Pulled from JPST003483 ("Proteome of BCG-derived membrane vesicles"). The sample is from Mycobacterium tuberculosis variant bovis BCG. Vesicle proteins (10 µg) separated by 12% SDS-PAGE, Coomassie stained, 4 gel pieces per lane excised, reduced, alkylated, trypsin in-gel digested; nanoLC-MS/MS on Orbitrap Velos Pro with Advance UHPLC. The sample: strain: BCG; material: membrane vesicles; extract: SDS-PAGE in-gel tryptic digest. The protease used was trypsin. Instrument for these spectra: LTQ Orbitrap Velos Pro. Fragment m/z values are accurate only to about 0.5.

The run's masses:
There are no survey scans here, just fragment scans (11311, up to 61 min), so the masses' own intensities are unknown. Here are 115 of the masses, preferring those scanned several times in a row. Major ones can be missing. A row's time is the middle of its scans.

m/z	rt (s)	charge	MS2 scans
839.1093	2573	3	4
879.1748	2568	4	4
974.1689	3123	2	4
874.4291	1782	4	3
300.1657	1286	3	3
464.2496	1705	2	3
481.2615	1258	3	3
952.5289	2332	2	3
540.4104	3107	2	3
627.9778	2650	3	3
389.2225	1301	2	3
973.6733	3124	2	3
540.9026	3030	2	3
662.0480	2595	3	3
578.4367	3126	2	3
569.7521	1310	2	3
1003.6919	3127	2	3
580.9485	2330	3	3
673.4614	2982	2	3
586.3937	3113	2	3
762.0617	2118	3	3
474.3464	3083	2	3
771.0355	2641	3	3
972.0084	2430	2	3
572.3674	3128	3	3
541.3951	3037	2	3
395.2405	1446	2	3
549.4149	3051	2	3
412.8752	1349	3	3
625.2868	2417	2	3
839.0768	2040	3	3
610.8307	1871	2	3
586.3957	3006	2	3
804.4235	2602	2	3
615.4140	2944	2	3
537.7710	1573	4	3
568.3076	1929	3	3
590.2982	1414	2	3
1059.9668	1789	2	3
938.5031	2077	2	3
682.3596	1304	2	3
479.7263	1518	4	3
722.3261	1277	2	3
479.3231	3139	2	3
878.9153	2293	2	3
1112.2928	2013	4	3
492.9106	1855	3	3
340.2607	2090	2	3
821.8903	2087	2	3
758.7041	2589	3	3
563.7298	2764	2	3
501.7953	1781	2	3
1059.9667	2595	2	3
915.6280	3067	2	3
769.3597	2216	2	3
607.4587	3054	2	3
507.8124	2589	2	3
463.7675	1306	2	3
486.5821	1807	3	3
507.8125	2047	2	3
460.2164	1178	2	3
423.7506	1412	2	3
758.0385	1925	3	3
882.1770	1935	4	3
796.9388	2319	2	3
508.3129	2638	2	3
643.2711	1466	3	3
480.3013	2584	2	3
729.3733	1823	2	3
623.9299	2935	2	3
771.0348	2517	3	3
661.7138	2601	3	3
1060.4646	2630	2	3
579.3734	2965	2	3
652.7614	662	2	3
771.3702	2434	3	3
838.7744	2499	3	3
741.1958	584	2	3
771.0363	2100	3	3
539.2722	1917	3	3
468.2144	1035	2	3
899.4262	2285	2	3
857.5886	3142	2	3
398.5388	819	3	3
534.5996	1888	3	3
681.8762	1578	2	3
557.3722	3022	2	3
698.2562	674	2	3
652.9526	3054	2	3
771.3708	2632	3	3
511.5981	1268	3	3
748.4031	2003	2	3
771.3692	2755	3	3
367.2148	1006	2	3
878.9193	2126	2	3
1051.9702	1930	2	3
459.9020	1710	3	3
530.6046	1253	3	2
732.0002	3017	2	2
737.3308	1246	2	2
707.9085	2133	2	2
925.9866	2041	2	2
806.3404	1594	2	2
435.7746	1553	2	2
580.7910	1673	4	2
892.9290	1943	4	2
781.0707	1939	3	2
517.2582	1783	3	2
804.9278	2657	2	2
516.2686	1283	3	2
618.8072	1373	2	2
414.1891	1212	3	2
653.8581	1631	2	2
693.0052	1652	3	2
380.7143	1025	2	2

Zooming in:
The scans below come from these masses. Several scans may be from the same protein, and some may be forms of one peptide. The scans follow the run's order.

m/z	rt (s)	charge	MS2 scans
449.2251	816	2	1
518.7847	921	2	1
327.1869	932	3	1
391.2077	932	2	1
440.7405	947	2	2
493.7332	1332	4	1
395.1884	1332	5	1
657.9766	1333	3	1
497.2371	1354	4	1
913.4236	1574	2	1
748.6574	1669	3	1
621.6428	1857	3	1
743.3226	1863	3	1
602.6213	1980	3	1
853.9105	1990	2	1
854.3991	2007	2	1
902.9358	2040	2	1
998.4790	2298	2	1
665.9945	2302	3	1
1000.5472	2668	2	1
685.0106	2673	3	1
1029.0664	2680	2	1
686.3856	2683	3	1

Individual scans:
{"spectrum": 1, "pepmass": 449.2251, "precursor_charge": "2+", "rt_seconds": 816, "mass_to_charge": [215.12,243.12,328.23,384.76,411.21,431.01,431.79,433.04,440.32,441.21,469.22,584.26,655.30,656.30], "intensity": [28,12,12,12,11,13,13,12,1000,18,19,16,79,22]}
Peaks accounted for:
ion	m/z
y6+	655.30
a2+	215.12
precursor-H2O++	440.32
y6+ 13C	656.30
Sequence: EIADQHGK
Posterior probability: 0.99

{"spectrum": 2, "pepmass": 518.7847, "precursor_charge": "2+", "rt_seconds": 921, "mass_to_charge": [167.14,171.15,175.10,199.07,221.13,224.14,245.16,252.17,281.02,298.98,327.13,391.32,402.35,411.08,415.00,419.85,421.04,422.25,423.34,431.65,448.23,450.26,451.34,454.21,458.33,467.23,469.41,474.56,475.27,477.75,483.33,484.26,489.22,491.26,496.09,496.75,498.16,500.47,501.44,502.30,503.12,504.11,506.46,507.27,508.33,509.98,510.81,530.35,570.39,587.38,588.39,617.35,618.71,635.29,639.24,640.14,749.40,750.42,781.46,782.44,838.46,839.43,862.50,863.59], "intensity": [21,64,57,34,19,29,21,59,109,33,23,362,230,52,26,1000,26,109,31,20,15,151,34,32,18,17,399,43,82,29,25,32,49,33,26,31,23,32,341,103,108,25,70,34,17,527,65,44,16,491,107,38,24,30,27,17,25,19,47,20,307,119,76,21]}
Peaks accounted for:
ion	m/z
y1+	175.10
y3+	402.35
y4+	530.35
y5+	587.38
y6+	781.46
y6++	391.32
y7+	838.46
y7++	419.85
y8++	469.41
b4+	450.26
b6+	635.29
b7+	749.40
b8+	862.50
b5-H2O+	489.22
b6-H2O+	617.35
a2+	171.15
a4+	422.25
precursor-H2O++	509.98
b4+ 13C	451.34
y5+ 13C	588.39
y6+ 13C	782.44
y7+ 13C	839.43
b8+ 13C	863.59
Sequence: VVGH(cam)GQNIR
Posterior probability: 0.90

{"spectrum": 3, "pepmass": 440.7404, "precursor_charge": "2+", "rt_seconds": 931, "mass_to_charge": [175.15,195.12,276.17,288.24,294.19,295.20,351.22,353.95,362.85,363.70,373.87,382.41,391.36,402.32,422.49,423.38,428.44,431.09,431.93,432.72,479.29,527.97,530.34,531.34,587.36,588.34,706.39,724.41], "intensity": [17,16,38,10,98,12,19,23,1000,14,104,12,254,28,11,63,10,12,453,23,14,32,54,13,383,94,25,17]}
Against scan 2, this peptide measures about 156.09 Da lighter. Recurring here: scan 2's y1+, y3+, y4+ and y5+. Shifted by that mass, divided by the ion's charge: scan 2's b4+ to 294.19 (b3+ here), b6+ to 479.29 (b5+ here), b8+ to 706.39 (b7+ here), y8++ to 391.36 (y7++ here).
Peaks accounted for:
ion	m/z
y1+	175.15
y2+	288.24
y3+	402.32
y4+	530.34
y5+	587.36
y6++	362.85
y7++	391.36
b3+	294.19
b4+	351.22
b5+	479.29
b7+	706.39
b3-H2O+	276.17
precursor-H2O++	431.93
y4+ 13C	531.34
y5+ 13C	588.34
Sequence: VGHGQNIR
Posterior probability: 0.99

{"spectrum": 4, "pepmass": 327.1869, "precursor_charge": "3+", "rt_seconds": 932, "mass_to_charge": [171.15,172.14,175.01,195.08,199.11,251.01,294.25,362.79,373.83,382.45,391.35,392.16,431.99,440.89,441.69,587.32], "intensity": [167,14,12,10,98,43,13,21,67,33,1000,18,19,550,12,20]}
Relative to scan 2, the neutral mass is about 57.02 Da lighter. The peaks in common include scan 2's y5+. Moved by the same mass, divided by the ion's charge: scan 2's y6++ to 362.79, y7++ to 391.35, y8++ to 440.89.
Peaks accounted for:
ion	m/z
y5+	587.32
y6++	362.79
y7++	391.35
y8++	440.89
b2+	199.11
a2+	171.15
Sequence: VVGHGQNIR
Posterior probability: 0.99

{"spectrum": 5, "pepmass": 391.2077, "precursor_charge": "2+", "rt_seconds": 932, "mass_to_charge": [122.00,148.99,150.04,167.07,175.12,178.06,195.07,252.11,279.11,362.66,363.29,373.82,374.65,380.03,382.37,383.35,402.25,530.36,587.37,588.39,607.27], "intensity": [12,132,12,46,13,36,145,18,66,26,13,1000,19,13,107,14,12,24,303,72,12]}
Against scan 3, the neutral mass is about 99.07 Da lighter. Recurring here: that scan's y1+, y3+, y4+, y5+ and y6++. Shifted by that mass: scan 3's b3+ to 195.07 (b2+ here), b4+ to 252.11 (b3+ here), b7+ to 607.27 (b6+ here).
Peaks accounted for:
ion	m/z
y1+	175.12
y3+	402.25
y4+	530.36
y5+	587.37
y6++	362.66
b2+	195.07
b3+	252.11
b6+	607.27
b2-NH3+	178.06
a2+	167.07
precursor-H2O++	382.37
y5+ 13C	588.39
Sequence: GHGQNIR
Posterior probability: 0.99

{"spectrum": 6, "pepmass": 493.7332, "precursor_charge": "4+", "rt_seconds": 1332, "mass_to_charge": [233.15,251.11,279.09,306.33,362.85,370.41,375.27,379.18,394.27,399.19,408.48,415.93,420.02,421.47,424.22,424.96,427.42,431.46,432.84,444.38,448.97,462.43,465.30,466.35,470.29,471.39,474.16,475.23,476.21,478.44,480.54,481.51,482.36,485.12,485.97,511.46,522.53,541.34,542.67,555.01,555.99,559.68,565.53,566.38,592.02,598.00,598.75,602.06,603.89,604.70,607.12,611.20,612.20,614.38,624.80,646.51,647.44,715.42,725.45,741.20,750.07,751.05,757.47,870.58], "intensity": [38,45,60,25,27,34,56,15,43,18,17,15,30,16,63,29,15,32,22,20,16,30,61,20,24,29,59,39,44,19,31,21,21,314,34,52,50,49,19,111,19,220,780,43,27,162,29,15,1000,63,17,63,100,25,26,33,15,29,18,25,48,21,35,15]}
Peaks accounted for:
ion	m/z
y4+	474.16
y5+	611.20
y9++	555.01
y10++	612.20
y14+++	565.53
y15+++	603.89
b2+	279.09
b8++	476.21
b10++	624.80
y14-NH3+++ or y14-H2O+++	559.68
y15-NH3+++ or y15-H2O+++	598.00
Sequence: YDEREGNSC(cam)HIHVSLR
Posterior probability: 0.99

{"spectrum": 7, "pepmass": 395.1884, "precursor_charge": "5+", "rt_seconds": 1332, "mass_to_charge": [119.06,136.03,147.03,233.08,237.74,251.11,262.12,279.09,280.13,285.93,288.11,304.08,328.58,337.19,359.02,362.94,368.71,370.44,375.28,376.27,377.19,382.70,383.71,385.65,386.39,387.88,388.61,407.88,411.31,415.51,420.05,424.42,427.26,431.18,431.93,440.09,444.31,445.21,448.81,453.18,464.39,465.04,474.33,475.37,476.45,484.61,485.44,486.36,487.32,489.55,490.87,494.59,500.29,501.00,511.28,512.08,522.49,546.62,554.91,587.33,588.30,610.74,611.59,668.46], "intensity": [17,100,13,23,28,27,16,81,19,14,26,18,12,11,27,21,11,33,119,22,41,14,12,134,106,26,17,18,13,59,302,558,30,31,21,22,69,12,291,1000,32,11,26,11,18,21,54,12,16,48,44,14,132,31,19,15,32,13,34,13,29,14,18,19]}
Same neutral mass as scan 6, in a different charge state and at about the same time. Recurring here: scan 6's b2+, y4+ and y9++.
Peaks accounted for:
ion	m/z
y2+	288.11
y3+	375.28
y4+	474.33
y9++	554.91
b2+	279.09
b12+++	500.29
a2+	251.11
Y immonium	136.03
y3+ 13C	376.27
y4+ 13C	475.37
Sequence: YDEREGNSC(cam)HIHVSLR
Posterior probability: 0.99

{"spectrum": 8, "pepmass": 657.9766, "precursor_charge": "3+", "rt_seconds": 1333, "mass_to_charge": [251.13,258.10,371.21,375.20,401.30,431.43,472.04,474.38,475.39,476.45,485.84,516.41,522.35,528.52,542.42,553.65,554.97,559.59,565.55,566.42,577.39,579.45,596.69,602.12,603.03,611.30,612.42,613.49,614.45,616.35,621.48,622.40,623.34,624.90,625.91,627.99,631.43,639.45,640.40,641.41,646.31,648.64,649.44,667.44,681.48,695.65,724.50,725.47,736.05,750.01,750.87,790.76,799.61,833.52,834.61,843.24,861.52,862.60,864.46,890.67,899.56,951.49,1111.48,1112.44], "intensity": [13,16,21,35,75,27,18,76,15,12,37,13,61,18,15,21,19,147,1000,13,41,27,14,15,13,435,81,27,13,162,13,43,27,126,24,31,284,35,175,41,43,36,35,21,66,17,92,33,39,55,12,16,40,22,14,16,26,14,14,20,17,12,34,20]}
The same neutral mass as scan 6, at another charge and at about the same time. The peaks in common include scan 6's b10++, y4+, y5+ and y14+++.
Peaks accounted for:
ion	m/z
y3+	375.20
y4+	474.38
y5+	611.30
y6+	724.50
y7+	861.52
y7++	431.43
y11++	640.40
y14+++	565.55
b9+	1111.48
b10++	624.90
b11++	681.48
b13++	799.61
y11-H2O++	631.43
y14-H2O+++ or y14-NH3+++	559.59
y4+ 13C	475.39
y5+ 13C	612.42
y6+ 13C	725.47
y7+ 13C	862.60
b9+ 13C	1112.44
Sequence: YDEREGNSC(cam)HIHVSLR
Posterior probability: 0.99

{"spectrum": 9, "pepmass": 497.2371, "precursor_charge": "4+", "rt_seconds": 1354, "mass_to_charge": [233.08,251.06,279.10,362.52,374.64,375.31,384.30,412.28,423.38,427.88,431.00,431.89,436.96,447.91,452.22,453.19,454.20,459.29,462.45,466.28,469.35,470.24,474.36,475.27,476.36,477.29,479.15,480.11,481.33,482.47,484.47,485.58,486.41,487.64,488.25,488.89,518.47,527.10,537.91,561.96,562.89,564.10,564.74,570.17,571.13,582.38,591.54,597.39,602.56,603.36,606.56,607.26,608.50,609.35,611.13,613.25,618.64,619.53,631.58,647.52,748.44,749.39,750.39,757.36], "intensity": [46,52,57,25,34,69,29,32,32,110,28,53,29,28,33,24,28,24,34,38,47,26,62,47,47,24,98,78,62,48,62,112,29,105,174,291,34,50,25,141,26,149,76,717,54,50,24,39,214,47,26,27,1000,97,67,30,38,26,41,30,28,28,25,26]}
Relative to scan 8, the neutral mass is about 14.01 Da heavier. Recurring here: that scan's y3+ and y4+. Shifted by that mass, divided by the ion's charge: that scan's y14+++ to 570.17.
Peaks accounted for:
ion	m/z
y3+	375.31
y4+	474.36
y9++	561.96
y14+++	570.17
y15+++	608.50
b2+	279.10
b4+	564.10
Sequence: YDEREGNSC(pam)HIHVSLR
Posterior probability: 0.85

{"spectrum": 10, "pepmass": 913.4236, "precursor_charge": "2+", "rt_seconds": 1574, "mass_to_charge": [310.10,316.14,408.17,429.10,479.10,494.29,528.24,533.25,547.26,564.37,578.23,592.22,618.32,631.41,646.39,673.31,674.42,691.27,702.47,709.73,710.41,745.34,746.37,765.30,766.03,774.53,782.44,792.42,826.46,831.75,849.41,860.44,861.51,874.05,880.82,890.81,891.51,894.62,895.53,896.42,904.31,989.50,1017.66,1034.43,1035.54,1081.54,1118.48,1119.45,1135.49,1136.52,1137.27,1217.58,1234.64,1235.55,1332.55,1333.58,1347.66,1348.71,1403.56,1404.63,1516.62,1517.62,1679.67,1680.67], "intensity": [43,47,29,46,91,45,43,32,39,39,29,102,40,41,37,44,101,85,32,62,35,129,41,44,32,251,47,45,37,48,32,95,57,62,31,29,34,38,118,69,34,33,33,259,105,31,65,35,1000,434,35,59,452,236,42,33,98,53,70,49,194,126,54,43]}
Peaks accounted for:
ion	m/z
y2+	310.10
y4+	494.29
y5+	631.41
y6+	745.34
y7+	860.44
y8+	1034.43
y9+	1135.49
y10+	1234.64
y11+	1347.66
y11++	674.42
y12++	709.73
y13++	774.53
b3+	408.17
b4+	479.10
b5+	592.22
b6+	691.27
b7+	792.42
b9+	1081.54
b11+	1332.55
b12+	1403.56
b13+	1516.62
b14+	1679.67
y9-NH3+	1118.48
y10-NH3+	1217.58
b6-H2O+	673.31
a5+	564.37
y6+ 13C	746.37
y7+ 13C	861.51
y8+ 13C	1035.54
y9-NH3+ 13C	1119.45
y9+ 13C	1136.52
y10+ 13C	1235.55
b11+ 13C	1333.58
y11+ 13C	1348.71
b12+ 13C	1404.63
b13+ 13C	1517.62
b14+ 13C	1680.67
Sequence: YDEALVTC(pam)DNHAIYK
Posterior probability: 0.75

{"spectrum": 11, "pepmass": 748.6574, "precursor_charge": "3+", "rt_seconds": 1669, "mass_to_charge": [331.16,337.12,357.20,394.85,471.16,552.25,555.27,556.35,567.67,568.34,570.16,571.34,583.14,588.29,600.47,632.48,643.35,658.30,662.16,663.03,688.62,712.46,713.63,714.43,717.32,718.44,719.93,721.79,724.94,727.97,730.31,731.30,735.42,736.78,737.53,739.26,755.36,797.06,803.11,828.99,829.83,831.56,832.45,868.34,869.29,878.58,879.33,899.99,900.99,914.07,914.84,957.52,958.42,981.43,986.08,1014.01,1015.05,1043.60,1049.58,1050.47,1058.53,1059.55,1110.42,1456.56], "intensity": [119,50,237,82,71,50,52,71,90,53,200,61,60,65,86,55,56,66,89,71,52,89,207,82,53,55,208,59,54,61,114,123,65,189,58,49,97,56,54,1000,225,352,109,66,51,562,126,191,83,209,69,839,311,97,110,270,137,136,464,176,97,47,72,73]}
Peaks accounted for:
ion	m/z
y4+	556.35
y5+	643.35
y7+	831.56
y12++	662.16
y13++	719.93
y14++	755.36
y15++	828.99
y16++	878.58
y17++	914.07
y18++	957.52
y19++	986.08
y20++	1043.60
b4+	331.16
b7+	588.29
b8+	735.42
b6-H2O+	471.16
b7-H2O+	570.16
b8-H2O+	717.32
b19-H2O++	879.33
b7-H2O+ 13C	571.34
y7+ 13C	832.45
Sequence: GTDGSAVFADSNGPHGMSSM(ox)FR
Posterior probability: 0.95

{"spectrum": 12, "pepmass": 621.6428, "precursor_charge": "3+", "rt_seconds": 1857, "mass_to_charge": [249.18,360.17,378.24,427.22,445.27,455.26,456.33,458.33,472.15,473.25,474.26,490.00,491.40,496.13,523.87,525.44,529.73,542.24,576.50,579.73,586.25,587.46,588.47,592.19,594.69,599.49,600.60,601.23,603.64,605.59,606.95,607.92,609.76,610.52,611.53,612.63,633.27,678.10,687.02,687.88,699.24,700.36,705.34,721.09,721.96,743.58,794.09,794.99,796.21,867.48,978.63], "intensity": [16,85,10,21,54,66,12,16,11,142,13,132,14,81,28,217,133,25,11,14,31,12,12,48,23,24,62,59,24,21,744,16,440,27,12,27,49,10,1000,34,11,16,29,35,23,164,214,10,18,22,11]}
Peaks accounted for:
ion	m/z
y8++	490.00
y9++	525.44
y10++	606.95
y11++	687.02
y12++	743.58
y12+++	496.13
y13++	794.09
y13+++	529.73
b9++	542.24
b3-H2O+	360.17
b4-H2O+	473.25
b5-H2O+	633.27
b4-H2O+ 13C	474.26
Sequence: EFTLC(cam)YAPTINSYKR
Posterior probability: 0.98

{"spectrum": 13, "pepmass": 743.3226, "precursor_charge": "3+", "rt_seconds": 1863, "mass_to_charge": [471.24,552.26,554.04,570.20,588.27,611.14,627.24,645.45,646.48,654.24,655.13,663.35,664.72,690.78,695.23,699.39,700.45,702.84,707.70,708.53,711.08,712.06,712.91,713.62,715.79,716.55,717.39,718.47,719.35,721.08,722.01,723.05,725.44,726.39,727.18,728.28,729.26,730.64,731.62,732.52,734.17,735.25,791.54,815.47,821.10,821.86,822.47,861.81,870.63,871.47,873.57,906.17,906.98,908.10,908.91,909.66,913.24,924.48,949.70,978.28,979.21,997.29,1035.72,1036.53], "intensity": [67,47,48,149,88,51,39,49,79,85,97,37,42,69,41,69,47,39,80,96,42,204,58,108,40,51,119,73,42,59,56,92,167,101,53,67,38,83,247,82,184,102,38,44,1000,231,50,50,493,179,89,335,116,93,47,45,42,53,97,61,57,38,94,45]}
Relative to scan 11, the neutral mass is about 16.00 Da lighter. Recurring here: scan 11's b7+. Shifted by that mass, divided by the ion's charge: that scan's y5+ to 627.24, y7+ to 815.47, y12++ to 654.24, y13++ to 712.06, y15++ to 821.10.
Peaks accounted for:
ion	m/z
y5+	627.24
y7+	815.47
y12++	654.24
y13++	712.06
y15++	821.10
y16++	870.63
y17++	906.17
y18++	949.70
y20++	1035.72
b7+	588.27
b15++	707.70
b7-H2O+	570.20
b8-H2O+	717.39
Sequence: GTDGSAVFADSNGPHGMSSMFR
Posterior probability: 0.99

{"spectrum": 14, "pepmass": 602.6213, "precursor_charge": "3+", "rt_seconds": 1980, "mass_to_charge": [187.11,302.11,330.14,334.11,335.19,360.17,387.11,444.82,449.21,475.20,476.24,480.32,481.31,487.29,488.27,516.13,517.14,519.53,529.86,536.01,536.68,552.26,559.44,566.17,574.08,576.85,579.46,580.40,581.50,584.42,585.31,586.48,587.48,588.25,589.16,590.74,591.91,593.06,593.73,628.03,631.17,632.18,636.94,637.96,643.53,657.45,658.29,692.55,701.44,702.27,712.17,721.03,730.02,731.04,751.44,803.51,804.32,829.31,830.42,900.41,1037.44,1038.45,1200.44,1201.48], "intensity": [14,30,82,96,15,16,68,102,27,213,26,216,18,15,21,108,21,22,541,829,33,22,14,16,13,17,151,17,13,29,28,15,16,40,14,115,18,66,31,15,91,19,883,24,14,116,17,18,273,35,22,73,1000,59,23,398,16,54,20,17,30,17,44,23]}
Peaks accounted for:
ion	m/z
y4+	475.20
y5+	588.25
y6+	751.44
y7++	444.82
y8++	480.32
y9++	529.86
y10++	579.46
y11++	636.94
y12++	701.44
y13++	730.02
y14++	803.51
y14+++	536.01
y13-H2O++	721.03
b3-H2O+	330.14
b4-H2O+	387.11
b5-H2O+	516.13
b6-H2O+	631.17
b8-H2O+	829.31
b10-H2O+	1037.44
b11-H2O+	1200.44
b12-H2O++	657.45
y4+ 13C	476.24
b5-H2O+ 13C	517.14
y5+ 13C	589.16
b6-H2O+ 13C	632.18
b8-H2O+ 13C	830.42
b10-H2O+ 13C	1038.45
b11-H2O+ 13C	1201.48
Sequence: EAFGEDVVAHYLN(deam)NAR
Posterior probability: 0.90
Alternative assignments: EAFGEDVVAHYLNN(deam)AR 0.10
The peaks do not settle the modification site.

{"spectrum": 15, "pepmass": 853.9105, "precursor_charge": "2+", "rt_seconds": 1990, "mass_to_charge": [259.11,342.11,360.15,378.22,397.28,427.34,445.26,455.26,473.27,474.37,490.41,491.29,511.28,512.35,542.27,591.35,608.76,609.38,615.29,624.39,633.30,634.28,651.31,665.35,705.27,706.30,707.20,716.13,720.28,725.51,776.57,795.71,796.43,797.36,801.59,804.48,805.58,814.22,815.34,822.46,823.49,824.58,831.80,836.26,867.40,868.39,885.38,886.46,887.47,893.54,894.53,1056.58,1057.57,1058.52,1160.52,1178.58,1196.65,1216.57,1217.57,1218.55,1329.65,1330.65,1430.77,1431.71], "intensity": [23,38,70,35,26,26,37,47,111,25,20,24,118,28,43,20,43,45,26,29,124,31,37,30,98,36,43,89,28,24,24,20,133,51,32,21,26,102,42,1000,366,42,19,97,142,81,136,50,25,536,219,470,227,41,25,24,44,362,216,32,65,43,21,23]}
Compared with scan 12, the neutral mass is about 156.10 Da lighter. Moved by the same mass, divided by the ion's charge: scan 12's y11++ to 608.76 (y10++ here), y12++ to 665.35 (y11++ here), y13++ to 716.13 (y12++ here).
Peaks accounted for:
ion	m/z
y3+	397.28
y4+	511.28
y5+	624.39
y6+	725.51
y7+	822.46
y8+	893.54
y9+	1056.58
y10+	1216.57
y10++	608.76
y11+	1329.65
y11++	665.35
y12+	1430.77
y12++	716.13
b3+	378.22
b4+	491.29
b5+	651.31
b6+	814.22
b7+	885.38
b10+	1196.65
y7-H2O+	804.48
b2-H2O+	259.11
b3-H2O+	360.15
b4-H2O+	473.27
b5-H2O+	633.30
b6-H2O+	796.43
b7-H2O+	867.40
b10-H2O+	1178.58
b4-H2O+ 13C	474.37
y4+ 13C	512.35
b6+ 13C	815.34
y7+ 13C	823.49
b7-H2O+ 13C	868.39
b7+ 13C	886.46
y8+ 13C	894.53
y9+ 13C	1057.57
y10+ 13C	1217.57
y11+ 13C	1330.65
y12+ 13C	1431.71
Sequence: EFTLC(cam)YAPTINSYK
Posterior probability: 0.99

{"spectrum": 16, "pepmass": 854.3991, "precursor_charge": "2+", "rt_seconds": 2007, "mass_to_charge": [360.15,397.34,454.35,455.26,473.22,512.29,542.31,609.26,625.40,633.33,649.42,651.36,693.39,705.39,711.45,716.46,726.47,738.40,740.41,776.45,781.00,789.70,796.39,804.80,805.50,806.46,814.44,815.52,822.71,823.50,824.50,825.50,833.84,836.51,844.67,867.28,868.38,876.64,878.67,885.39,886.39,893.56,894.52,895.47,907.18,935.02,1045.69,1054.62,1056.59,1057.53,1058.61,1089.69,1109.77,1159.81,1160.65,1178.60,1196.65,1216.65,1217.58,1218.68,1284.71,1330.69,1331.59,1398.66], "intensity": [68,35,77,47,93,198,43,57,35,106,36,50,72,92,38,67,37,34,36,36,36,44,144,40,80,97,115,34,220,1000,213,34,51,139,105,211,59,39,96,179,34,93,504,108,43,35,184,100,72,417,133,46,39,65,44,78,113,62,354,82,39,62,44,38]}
Relative to scan 15, this peptide measures about 0.98 Da heavier. Shared peaks include scan 15's b5+, b6+, b7+, b10+, y3+ and y12++.
Peaks accounted for:
ion	m/z
y3+	397.34
y4+	512.29
y5+	625.40
y6+	726.47
y7+	823.50
y8+	894.52
y9+	1057.53
y10+	1217.58
y11+	1330.69
y12++	716.46
b5+	651.36
b6+	814.44
b7+	885.39
b10+	1196.65
b12+	1398.66
y7-H2O+	805.50
y7-NH3+	806.46
y8-H2O+	876.64
b3-H2O+	360.15
b4-H2O+	473.22
b5-H2O+	633.33
b6-H2O+	796.39
b10-H2O+	1178.60
b6+ 13C	815.52
y7+ 13C	824.50
b7+ 13C	886.39
y8+ 13C	895.47
y9+ 13C	1058.61
y10+ 13C	1218.68
y11+ 13C	1331.59
Sequence: EFTLC(cam)YAPTIN(deam)SYK
Posterior probability: 0.98

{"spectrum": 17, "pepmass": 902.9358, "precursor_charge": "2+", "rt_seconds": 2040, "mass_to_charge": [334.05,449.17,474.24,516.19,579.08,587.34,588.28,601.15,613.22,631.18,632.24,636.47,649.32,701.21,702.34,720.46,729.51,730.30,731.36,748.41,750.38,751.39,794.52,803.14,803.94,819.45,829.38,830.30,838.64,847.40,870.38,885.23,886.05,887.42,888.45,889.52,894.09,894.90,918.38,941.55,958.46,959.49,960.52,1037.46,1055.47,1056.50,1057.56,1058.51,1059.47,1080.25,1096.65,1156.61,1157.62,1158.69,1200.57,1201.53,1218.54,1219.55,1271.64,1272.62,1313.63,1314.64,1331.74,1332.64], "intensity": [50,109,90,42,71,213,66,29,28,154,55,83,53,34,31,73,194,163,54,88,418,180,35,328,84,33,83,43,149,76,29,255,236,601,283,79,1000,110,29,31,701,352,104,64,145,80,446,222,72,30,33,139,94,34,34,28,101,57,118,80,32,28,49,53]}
Peaks accounted for:
ion	m/z
y4+	474.24
y5+	587.34
y6+	750.38
y7+	887.42
y8+	958.46
y9+	1057.56
y10+	1156.61
y11+	1271.64
y11++	636.47
y13++	729.51
y14++	803.14
y15++	838.64
b6+	649.32
b7+	748.41
b8+	847.40
b9+	918.38
b10+	1055.47
b11+	1218.54
b12+	1331.74
y7-NH3+	870.38
b5-H2O+	516.19
b6-H2O+	631.18
b8-H2O+	829.38
b10-H2O+	1037.46
b11-H2O+	1200.57
b12-H2O+	1313.63
a8+	819.45
precursor-H2O++	894.09
y5+ 13C	588.28
y6+ 13C	751.39
b8-H2O+ 13C	830.30
y7+ 13C	888.45
y8+ 13C	959.49
b10+ 13C	1056.50
y9+ 13C	1058.51
y10+ 13C	1157.62
b11+ 13C	1219.55
y11+ 13C	1272.62
b12-H2O+ 13C	1314.64
Sequence: EAFGEDVVAHYLNNAR
Posterior probability: 0.99

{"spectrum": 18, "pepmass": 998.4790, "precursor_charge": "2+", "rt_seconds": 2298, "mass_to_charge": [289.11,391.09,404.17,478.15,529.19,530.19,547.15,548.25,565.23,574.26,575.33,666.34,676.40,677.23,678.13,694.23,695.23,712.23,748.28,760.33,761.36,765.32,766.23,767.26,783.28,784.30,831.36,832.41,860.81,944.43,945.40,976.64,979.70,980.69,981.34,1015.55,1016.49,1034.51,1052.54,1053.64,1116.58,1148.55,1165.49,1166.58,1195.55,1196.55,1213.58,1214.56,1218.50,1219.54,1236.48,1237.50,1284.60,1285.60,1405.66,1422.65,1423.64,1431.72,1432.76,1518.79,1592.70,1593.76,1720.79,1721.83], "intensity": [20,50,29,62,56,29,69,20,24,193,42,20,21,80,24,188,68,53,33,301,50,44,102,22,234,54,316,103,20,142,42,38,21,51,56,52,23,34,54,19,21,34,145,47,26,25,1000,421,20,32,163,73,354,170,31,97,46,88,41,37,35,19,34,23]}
Peaks accounted for:
ion	m/z
y2+	289.11
y3+	404.17
y5+	574.26
y6+	760.33
y7+	831.36
y8+	944.43
y9+	1015.55
y10+	1116.58
y11+	1213.58
y12+	1284.60
y13+	1431.72
y14+	1518.79
y16+	1720.79
y16++	860.81
b3+	391.09
b4+	478.15
b5+	565.23
b6+	712.23
b7+	783.28
b9+	981.34
b10+	1052.54
b11+	1165.49
b12+	1236.48
b13+	1422.65
b15+	1592.70
y11-H2O+	1195.55
b5-H2O+	547.15
b6-H2O+	694.23
b7-H2O+	765.32
b7-NH3+	766.23
b10-H2O+	1034.51
b12-H2O+	1218.50
b12-NH3+	1219.54
b5-H2O+ 13C	548.25
y5+ 13C	575.33
y6+ 13C	761.36
b7-NH3+ 13C	767.26
b7+ 13C	784.30
y7+ 13C	832.41
y8+ 13C	945.40
y9+ 13C	1016.49
b10+ 13C	1053.64
b11+ 13C	1166.58
y11+ 13C	1214.56
b12+ 13C	1237.50
y12+ 13C	1285.60
b13+ 13C	1423.64
y13+ 13C	1432.76
b15+ 13C	1593.76
y16+ 13C	1721.83
Sequence: (cam)-FADSSFAPTALAWGLDNR
Posterior probability: 0.60

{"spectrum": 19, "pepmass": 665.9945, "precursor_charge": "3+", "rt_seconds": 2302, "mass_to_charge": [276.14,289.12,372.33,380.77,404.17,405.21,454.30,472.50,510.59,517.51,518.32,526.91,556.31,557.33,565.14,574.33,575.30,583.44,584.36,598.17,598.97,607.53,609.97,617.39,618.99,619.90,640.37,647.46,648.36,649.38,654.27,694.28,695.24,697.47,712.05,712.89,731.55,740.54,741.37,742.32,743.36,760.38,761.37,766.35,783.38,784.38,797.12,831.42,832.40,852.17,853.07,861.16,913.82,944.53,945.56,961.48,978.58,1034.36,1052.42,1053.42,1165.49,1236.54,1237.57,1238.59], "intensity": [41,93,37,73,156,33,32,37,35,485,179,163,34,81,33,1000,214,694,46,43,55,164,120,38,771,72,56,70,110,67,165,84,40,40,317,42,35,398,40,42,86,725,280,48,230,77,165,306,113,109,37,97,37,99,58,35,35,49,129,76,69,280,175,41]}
Peaks accounted for:
ion	m/z
y2+	289.12
y3+	404.17
y5+	574.33
y6+	760.38
y6++	380.77
y7+	831.42
y8+	944.53
y11++	607.53
y16++	861.16
b2+	276.14
b5+	565.14
b7+	783.38
b10+	1052.42
b10++	526.91
b11+	1165.49
b11++	583.44
b12+	1236.54
b12++	618.99
b13++	712.05
b14++	740.54
b15++	797.12
y5-H2O+	556.31
y5-NH3+	557.33
y6-H2O+	742.32
y6-NH3+	743.36
b6-H2O+	694.28
b12-H2O++	609.97
y4+ or b10-H2O++	517.51
y3+ 13C	405.21
y5+ 13C	575.30
b6-H2O+ 13C	695.24
y6+ 13C	761.37
b7+ 13C	784.38
y7+ 13C	832.40
y8+ 13C	945.56
b10+ 13C	1053.42
b12+ 13C	1237.57
Sequence: (cam)-FADSSFAPTALAWGLDNR
Posterior probability: 0.65

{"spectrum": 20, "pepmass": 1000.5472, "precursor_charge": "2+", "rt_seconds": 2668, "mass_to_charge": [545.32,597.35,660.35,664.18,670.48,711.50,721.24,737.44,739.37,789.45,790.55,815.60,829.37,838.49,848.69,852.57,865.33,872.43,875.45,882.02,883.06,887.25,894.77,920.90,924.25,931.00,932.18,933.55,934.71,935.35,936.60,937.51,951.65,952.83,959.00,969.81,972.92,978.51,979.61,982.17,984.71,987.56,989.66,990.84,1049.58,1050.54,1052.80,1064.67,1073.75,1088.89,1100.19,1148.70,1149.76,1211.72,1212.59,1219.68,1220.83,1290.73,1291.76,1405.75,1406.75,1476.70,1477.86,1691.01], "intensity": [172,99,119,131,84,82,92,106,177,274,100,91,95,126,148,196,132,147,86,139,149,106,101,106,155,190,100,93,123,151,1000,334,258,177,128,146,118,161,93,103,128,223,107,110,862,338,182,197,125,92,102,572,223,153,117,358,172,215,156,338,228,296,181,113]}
Peaks accounted for:
ion	m/z
y5+	545.32
y6+	660.35
y7+	789.45
y8+	936.60
y9+	1049.58
y10+	1148.70
y11+	1219.68
y12+	1290.73
y13+	1405.75
y14+	1476.70
y16+	1691.01
b9+	852.57
b10+	951.65
b11+	1064.67
b12+	1211.72
b10-H2O+	933.55
y7+ 13C	790.55
y8+ 13C	937.51
b10+ 13C	952.83
y9+ 13C	1050.54
y10+ 13C	1149.76
b12+ 13C	1212.59
y11+ 13C	1220.83
y12+ 13C	1291.76
y13+ 13C	1406.75
y14+ 13C	1477.86
Sequence: LPVTLADAAVLFEDSALVR
Posterior probability: 0.90

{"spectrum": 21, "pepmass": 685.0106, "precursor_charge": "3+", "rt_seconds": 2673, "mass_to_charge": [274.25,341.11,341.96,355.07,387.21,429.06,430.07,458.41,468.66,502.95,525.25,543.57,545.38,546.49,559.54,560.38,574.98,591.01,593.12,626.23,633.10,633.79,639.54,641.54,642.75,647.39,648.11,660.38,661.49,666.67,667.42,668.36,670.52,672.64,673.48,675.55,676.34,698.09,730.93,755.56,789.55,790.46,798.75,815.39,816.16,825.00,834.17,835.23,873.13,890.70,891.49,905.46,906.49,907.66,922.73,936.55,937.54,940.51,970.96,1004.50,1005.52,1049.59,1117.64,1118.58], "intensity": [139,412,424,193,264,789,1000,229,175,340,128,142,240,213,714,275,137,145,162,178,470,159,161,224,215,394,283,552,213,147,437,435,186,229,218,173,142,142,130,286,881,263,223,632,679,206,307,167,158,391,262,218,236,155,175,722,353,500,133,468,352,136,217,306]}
Against scan 20, this peptide measures about 52.93 Da heavier. Shared peaks include scan 20's y5+, y6+, y8+ and y9+. Moved by the same mass: scan 20's b9+ to 905.46, b10+ to 1004.50, b11+ to 1117.64.
Peaks accounted for:
ion	m/z
y2+	274.25
y3+	387.21
y4+	458.41
y5+	545.38
y6+	660.38
y8+	936.55
y9+	1049.59
y9++	525.25
y10++	574.98
y18++	970.96
b9+	905.46
b10+	1004.50
b10++	502.95
b11+	1117.64
b11++	559.54
b12++	633.10
b16++	834.17
b17++	890.70
b16-H2O++	825.00
y7+ or b15-H2O++	789.55
y6+ 13C	661.49
y8+ 13C	937.54
b10+ 13C	1005.52
Sequence: LPVTLADAAVLFEDSALVR with an iron(III) ion in place of three protons (+52.911 Da); the site is not settled
Posterior probability: 0.90

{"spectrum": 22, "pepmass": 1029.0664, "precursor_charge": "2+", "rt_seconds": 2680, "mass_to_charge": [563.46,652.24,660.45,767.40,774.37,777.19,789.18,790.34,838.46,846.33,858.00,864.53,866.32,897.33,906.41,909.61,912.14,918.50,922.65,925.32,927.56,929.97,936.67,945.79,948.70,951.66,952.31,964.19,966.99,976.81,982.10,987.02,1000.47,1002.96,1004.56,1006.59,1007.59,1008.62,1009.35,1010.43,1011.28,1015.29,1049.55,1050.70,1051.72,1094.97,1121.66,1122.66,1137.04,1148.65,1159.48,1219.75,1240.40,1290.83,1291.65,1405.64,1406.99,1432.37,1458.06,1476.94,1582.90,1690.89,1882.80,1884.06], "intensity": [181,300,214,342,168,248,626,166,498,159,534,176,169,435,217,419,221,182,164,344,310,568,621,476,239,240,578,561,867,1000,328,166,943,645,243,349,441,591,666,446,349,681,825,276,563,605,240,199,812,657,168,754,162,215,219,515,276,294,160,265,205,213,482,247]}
Against scan 20, this peptide measures about 57.04 Da heavier. Shared peaks include that scan's y8+, y9+, y10+, y11+, y12+, y13+, y14+ and y16+. Shifted by that mass: that scan's b9+ to 909.61, b10+ to 1008.62, b11+ to 1121.66.
Peaks accounted for:
ion	m/z
y6+	660.45
y7+	789.18
y8+	936.67
y9+	1049.55
y10+	1148.65
y11+	1219.75
y12+	1290.83
y13+	1405.64
y14+	1476.94
y16+	1690.89
y16++	846.33
b6+	652.24
b7+	767.40
b8+	838.46
b9+	909.61
b10+	1008.62
b11+	1121.66
y8-H2O+	918.50
b5-H2O+	563.46
y7+ 13C	790.34
y9+ 13C	1050.70
b11+ 13C	1122.66
y12+ 13C	1291.65
Sequence: (cam)-LPVTLADAAVLFEDSALVR
Posterior probability: 0.70

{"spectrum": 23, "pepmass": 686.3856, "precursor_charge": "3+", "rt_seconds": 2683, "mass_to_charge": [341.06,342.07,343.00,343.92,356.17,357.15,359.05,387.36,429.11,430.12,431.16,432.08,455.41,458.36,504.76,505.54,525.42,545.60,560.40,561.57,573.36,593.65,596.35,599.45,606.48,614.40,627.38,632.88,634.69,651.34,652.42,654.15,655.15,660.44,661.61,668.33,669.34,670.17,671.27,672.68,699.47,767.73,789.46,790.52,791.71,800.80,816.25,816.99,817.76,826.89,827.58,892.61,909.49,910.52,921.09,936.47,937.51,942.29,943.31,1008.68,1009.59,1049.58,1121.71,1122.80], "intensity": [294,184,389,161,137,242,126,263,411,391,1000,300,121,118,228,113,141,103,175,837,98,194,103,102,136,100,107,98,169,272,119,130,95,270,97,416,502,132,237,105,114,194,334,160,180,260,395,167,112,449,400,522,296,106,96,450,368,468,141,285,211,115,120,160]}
Peaks accounted for:
ion	m/z
y3+	387.36
y4+	458.36
y6+	660.44
y7+	789.46
y8+	936.47
y9+	1049.58
y9++	525.42
b9+	909.49
b9++	455.41
b10+	1008.68
b10++	504.76
b11+	1121.71
b11++	561.57
b13++	699.47
b17++	892.61
b18++	942.29
b16-H2O++	826.89
y6+ 13C	661.61
y7+ 13C	790.52
b9+ 13C	910.52
b10+ 13C	1009.59
Sequence: (cam)-LPVTLADAAVLFEDSALVR
Posterior probability: 0.30

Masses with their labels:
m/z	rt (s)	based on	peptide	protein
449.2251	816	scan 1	EIADQHGK	glnA4
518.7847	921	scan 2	VVGH(cam)GQNIR	glnA4
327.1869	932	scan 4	VVGHGQNIR	glnA4
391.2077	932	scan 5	GHGQNIR	glnA4
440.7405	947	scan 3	VGHGQNIR	glnA4
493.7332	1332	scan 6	YDEREGNSC(cam)HIHVSLR	glnA4
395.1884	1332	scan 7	YDEREGNSC(cam)HIHVSLR	glnA4
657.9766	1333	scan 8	YDEREGNSC(cam)HIHVSLR	glnA4
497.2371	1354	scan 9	YDEREGNSC(pam)HIHVSLR	glnA4
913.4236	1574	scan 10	YDEALVTC(pam)DNHAIYK (uncertain)	glnA4, if the peptide is right
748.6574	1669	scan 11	GTDGSAVFADSNGPHGMSSM(ox)FR	glnA4
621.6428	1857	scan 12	EFTLC(cam)YAPTINSYKR	glnA4
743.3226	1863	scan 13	GTDGSAVFADSNGPHGMSSMFR	glnA4
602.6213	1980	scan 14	EAFGEDVVAHYLN(deam)NAR (site uncertain)	glnA4
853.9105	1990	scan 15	EFTLC(cam)YAPTINSYK	glnA4
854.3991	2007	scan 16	EFTLC(cam)YAPTIN(deam)SYK	glnA4
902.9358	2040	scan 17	EAFGEDVVAHYLNNAR	glnA4
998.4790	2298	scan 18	(cam)-FADSSFAPTALAWGLDNR (uncertain)	glnA4, if the peptide is right
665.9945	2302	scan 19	(cam)-FADSSFAPTALAWGLDNR (uncertain)	glnA4, if the peptide is right
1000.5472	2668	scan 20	LPVTLADAAVLFEDSALVR	glnA4
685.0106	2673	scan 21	LPVTLADAAVLFEDSALVR plus an iron(III) ion in place of three protons (+52.911 Da), site not determined	glnA4
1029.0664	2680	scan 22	(cam)-LPVTLADAAVLFEDSALVR (uncertain)	glnA4, if the peptide is right
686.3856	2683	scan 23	(cam)-LPVTLADAAVLFEDSALVR (only a guess)	glnA4, if the peptide is right

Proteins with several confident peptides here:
- Scans 1, 2, 3, 4, 5, 6, 7, 8, 9, 11, 12, 13, 14, 15, 16, 17, 20 and 21: 10 peptides of Glutamine synthetase (glnA4, A0A045IFV7). These scans cover residues 241-248, 256-293, 305-319, 343-351 and 401-435 of its 457 residues. Scans 10, 18, 19, 22 and 23 may belong here too.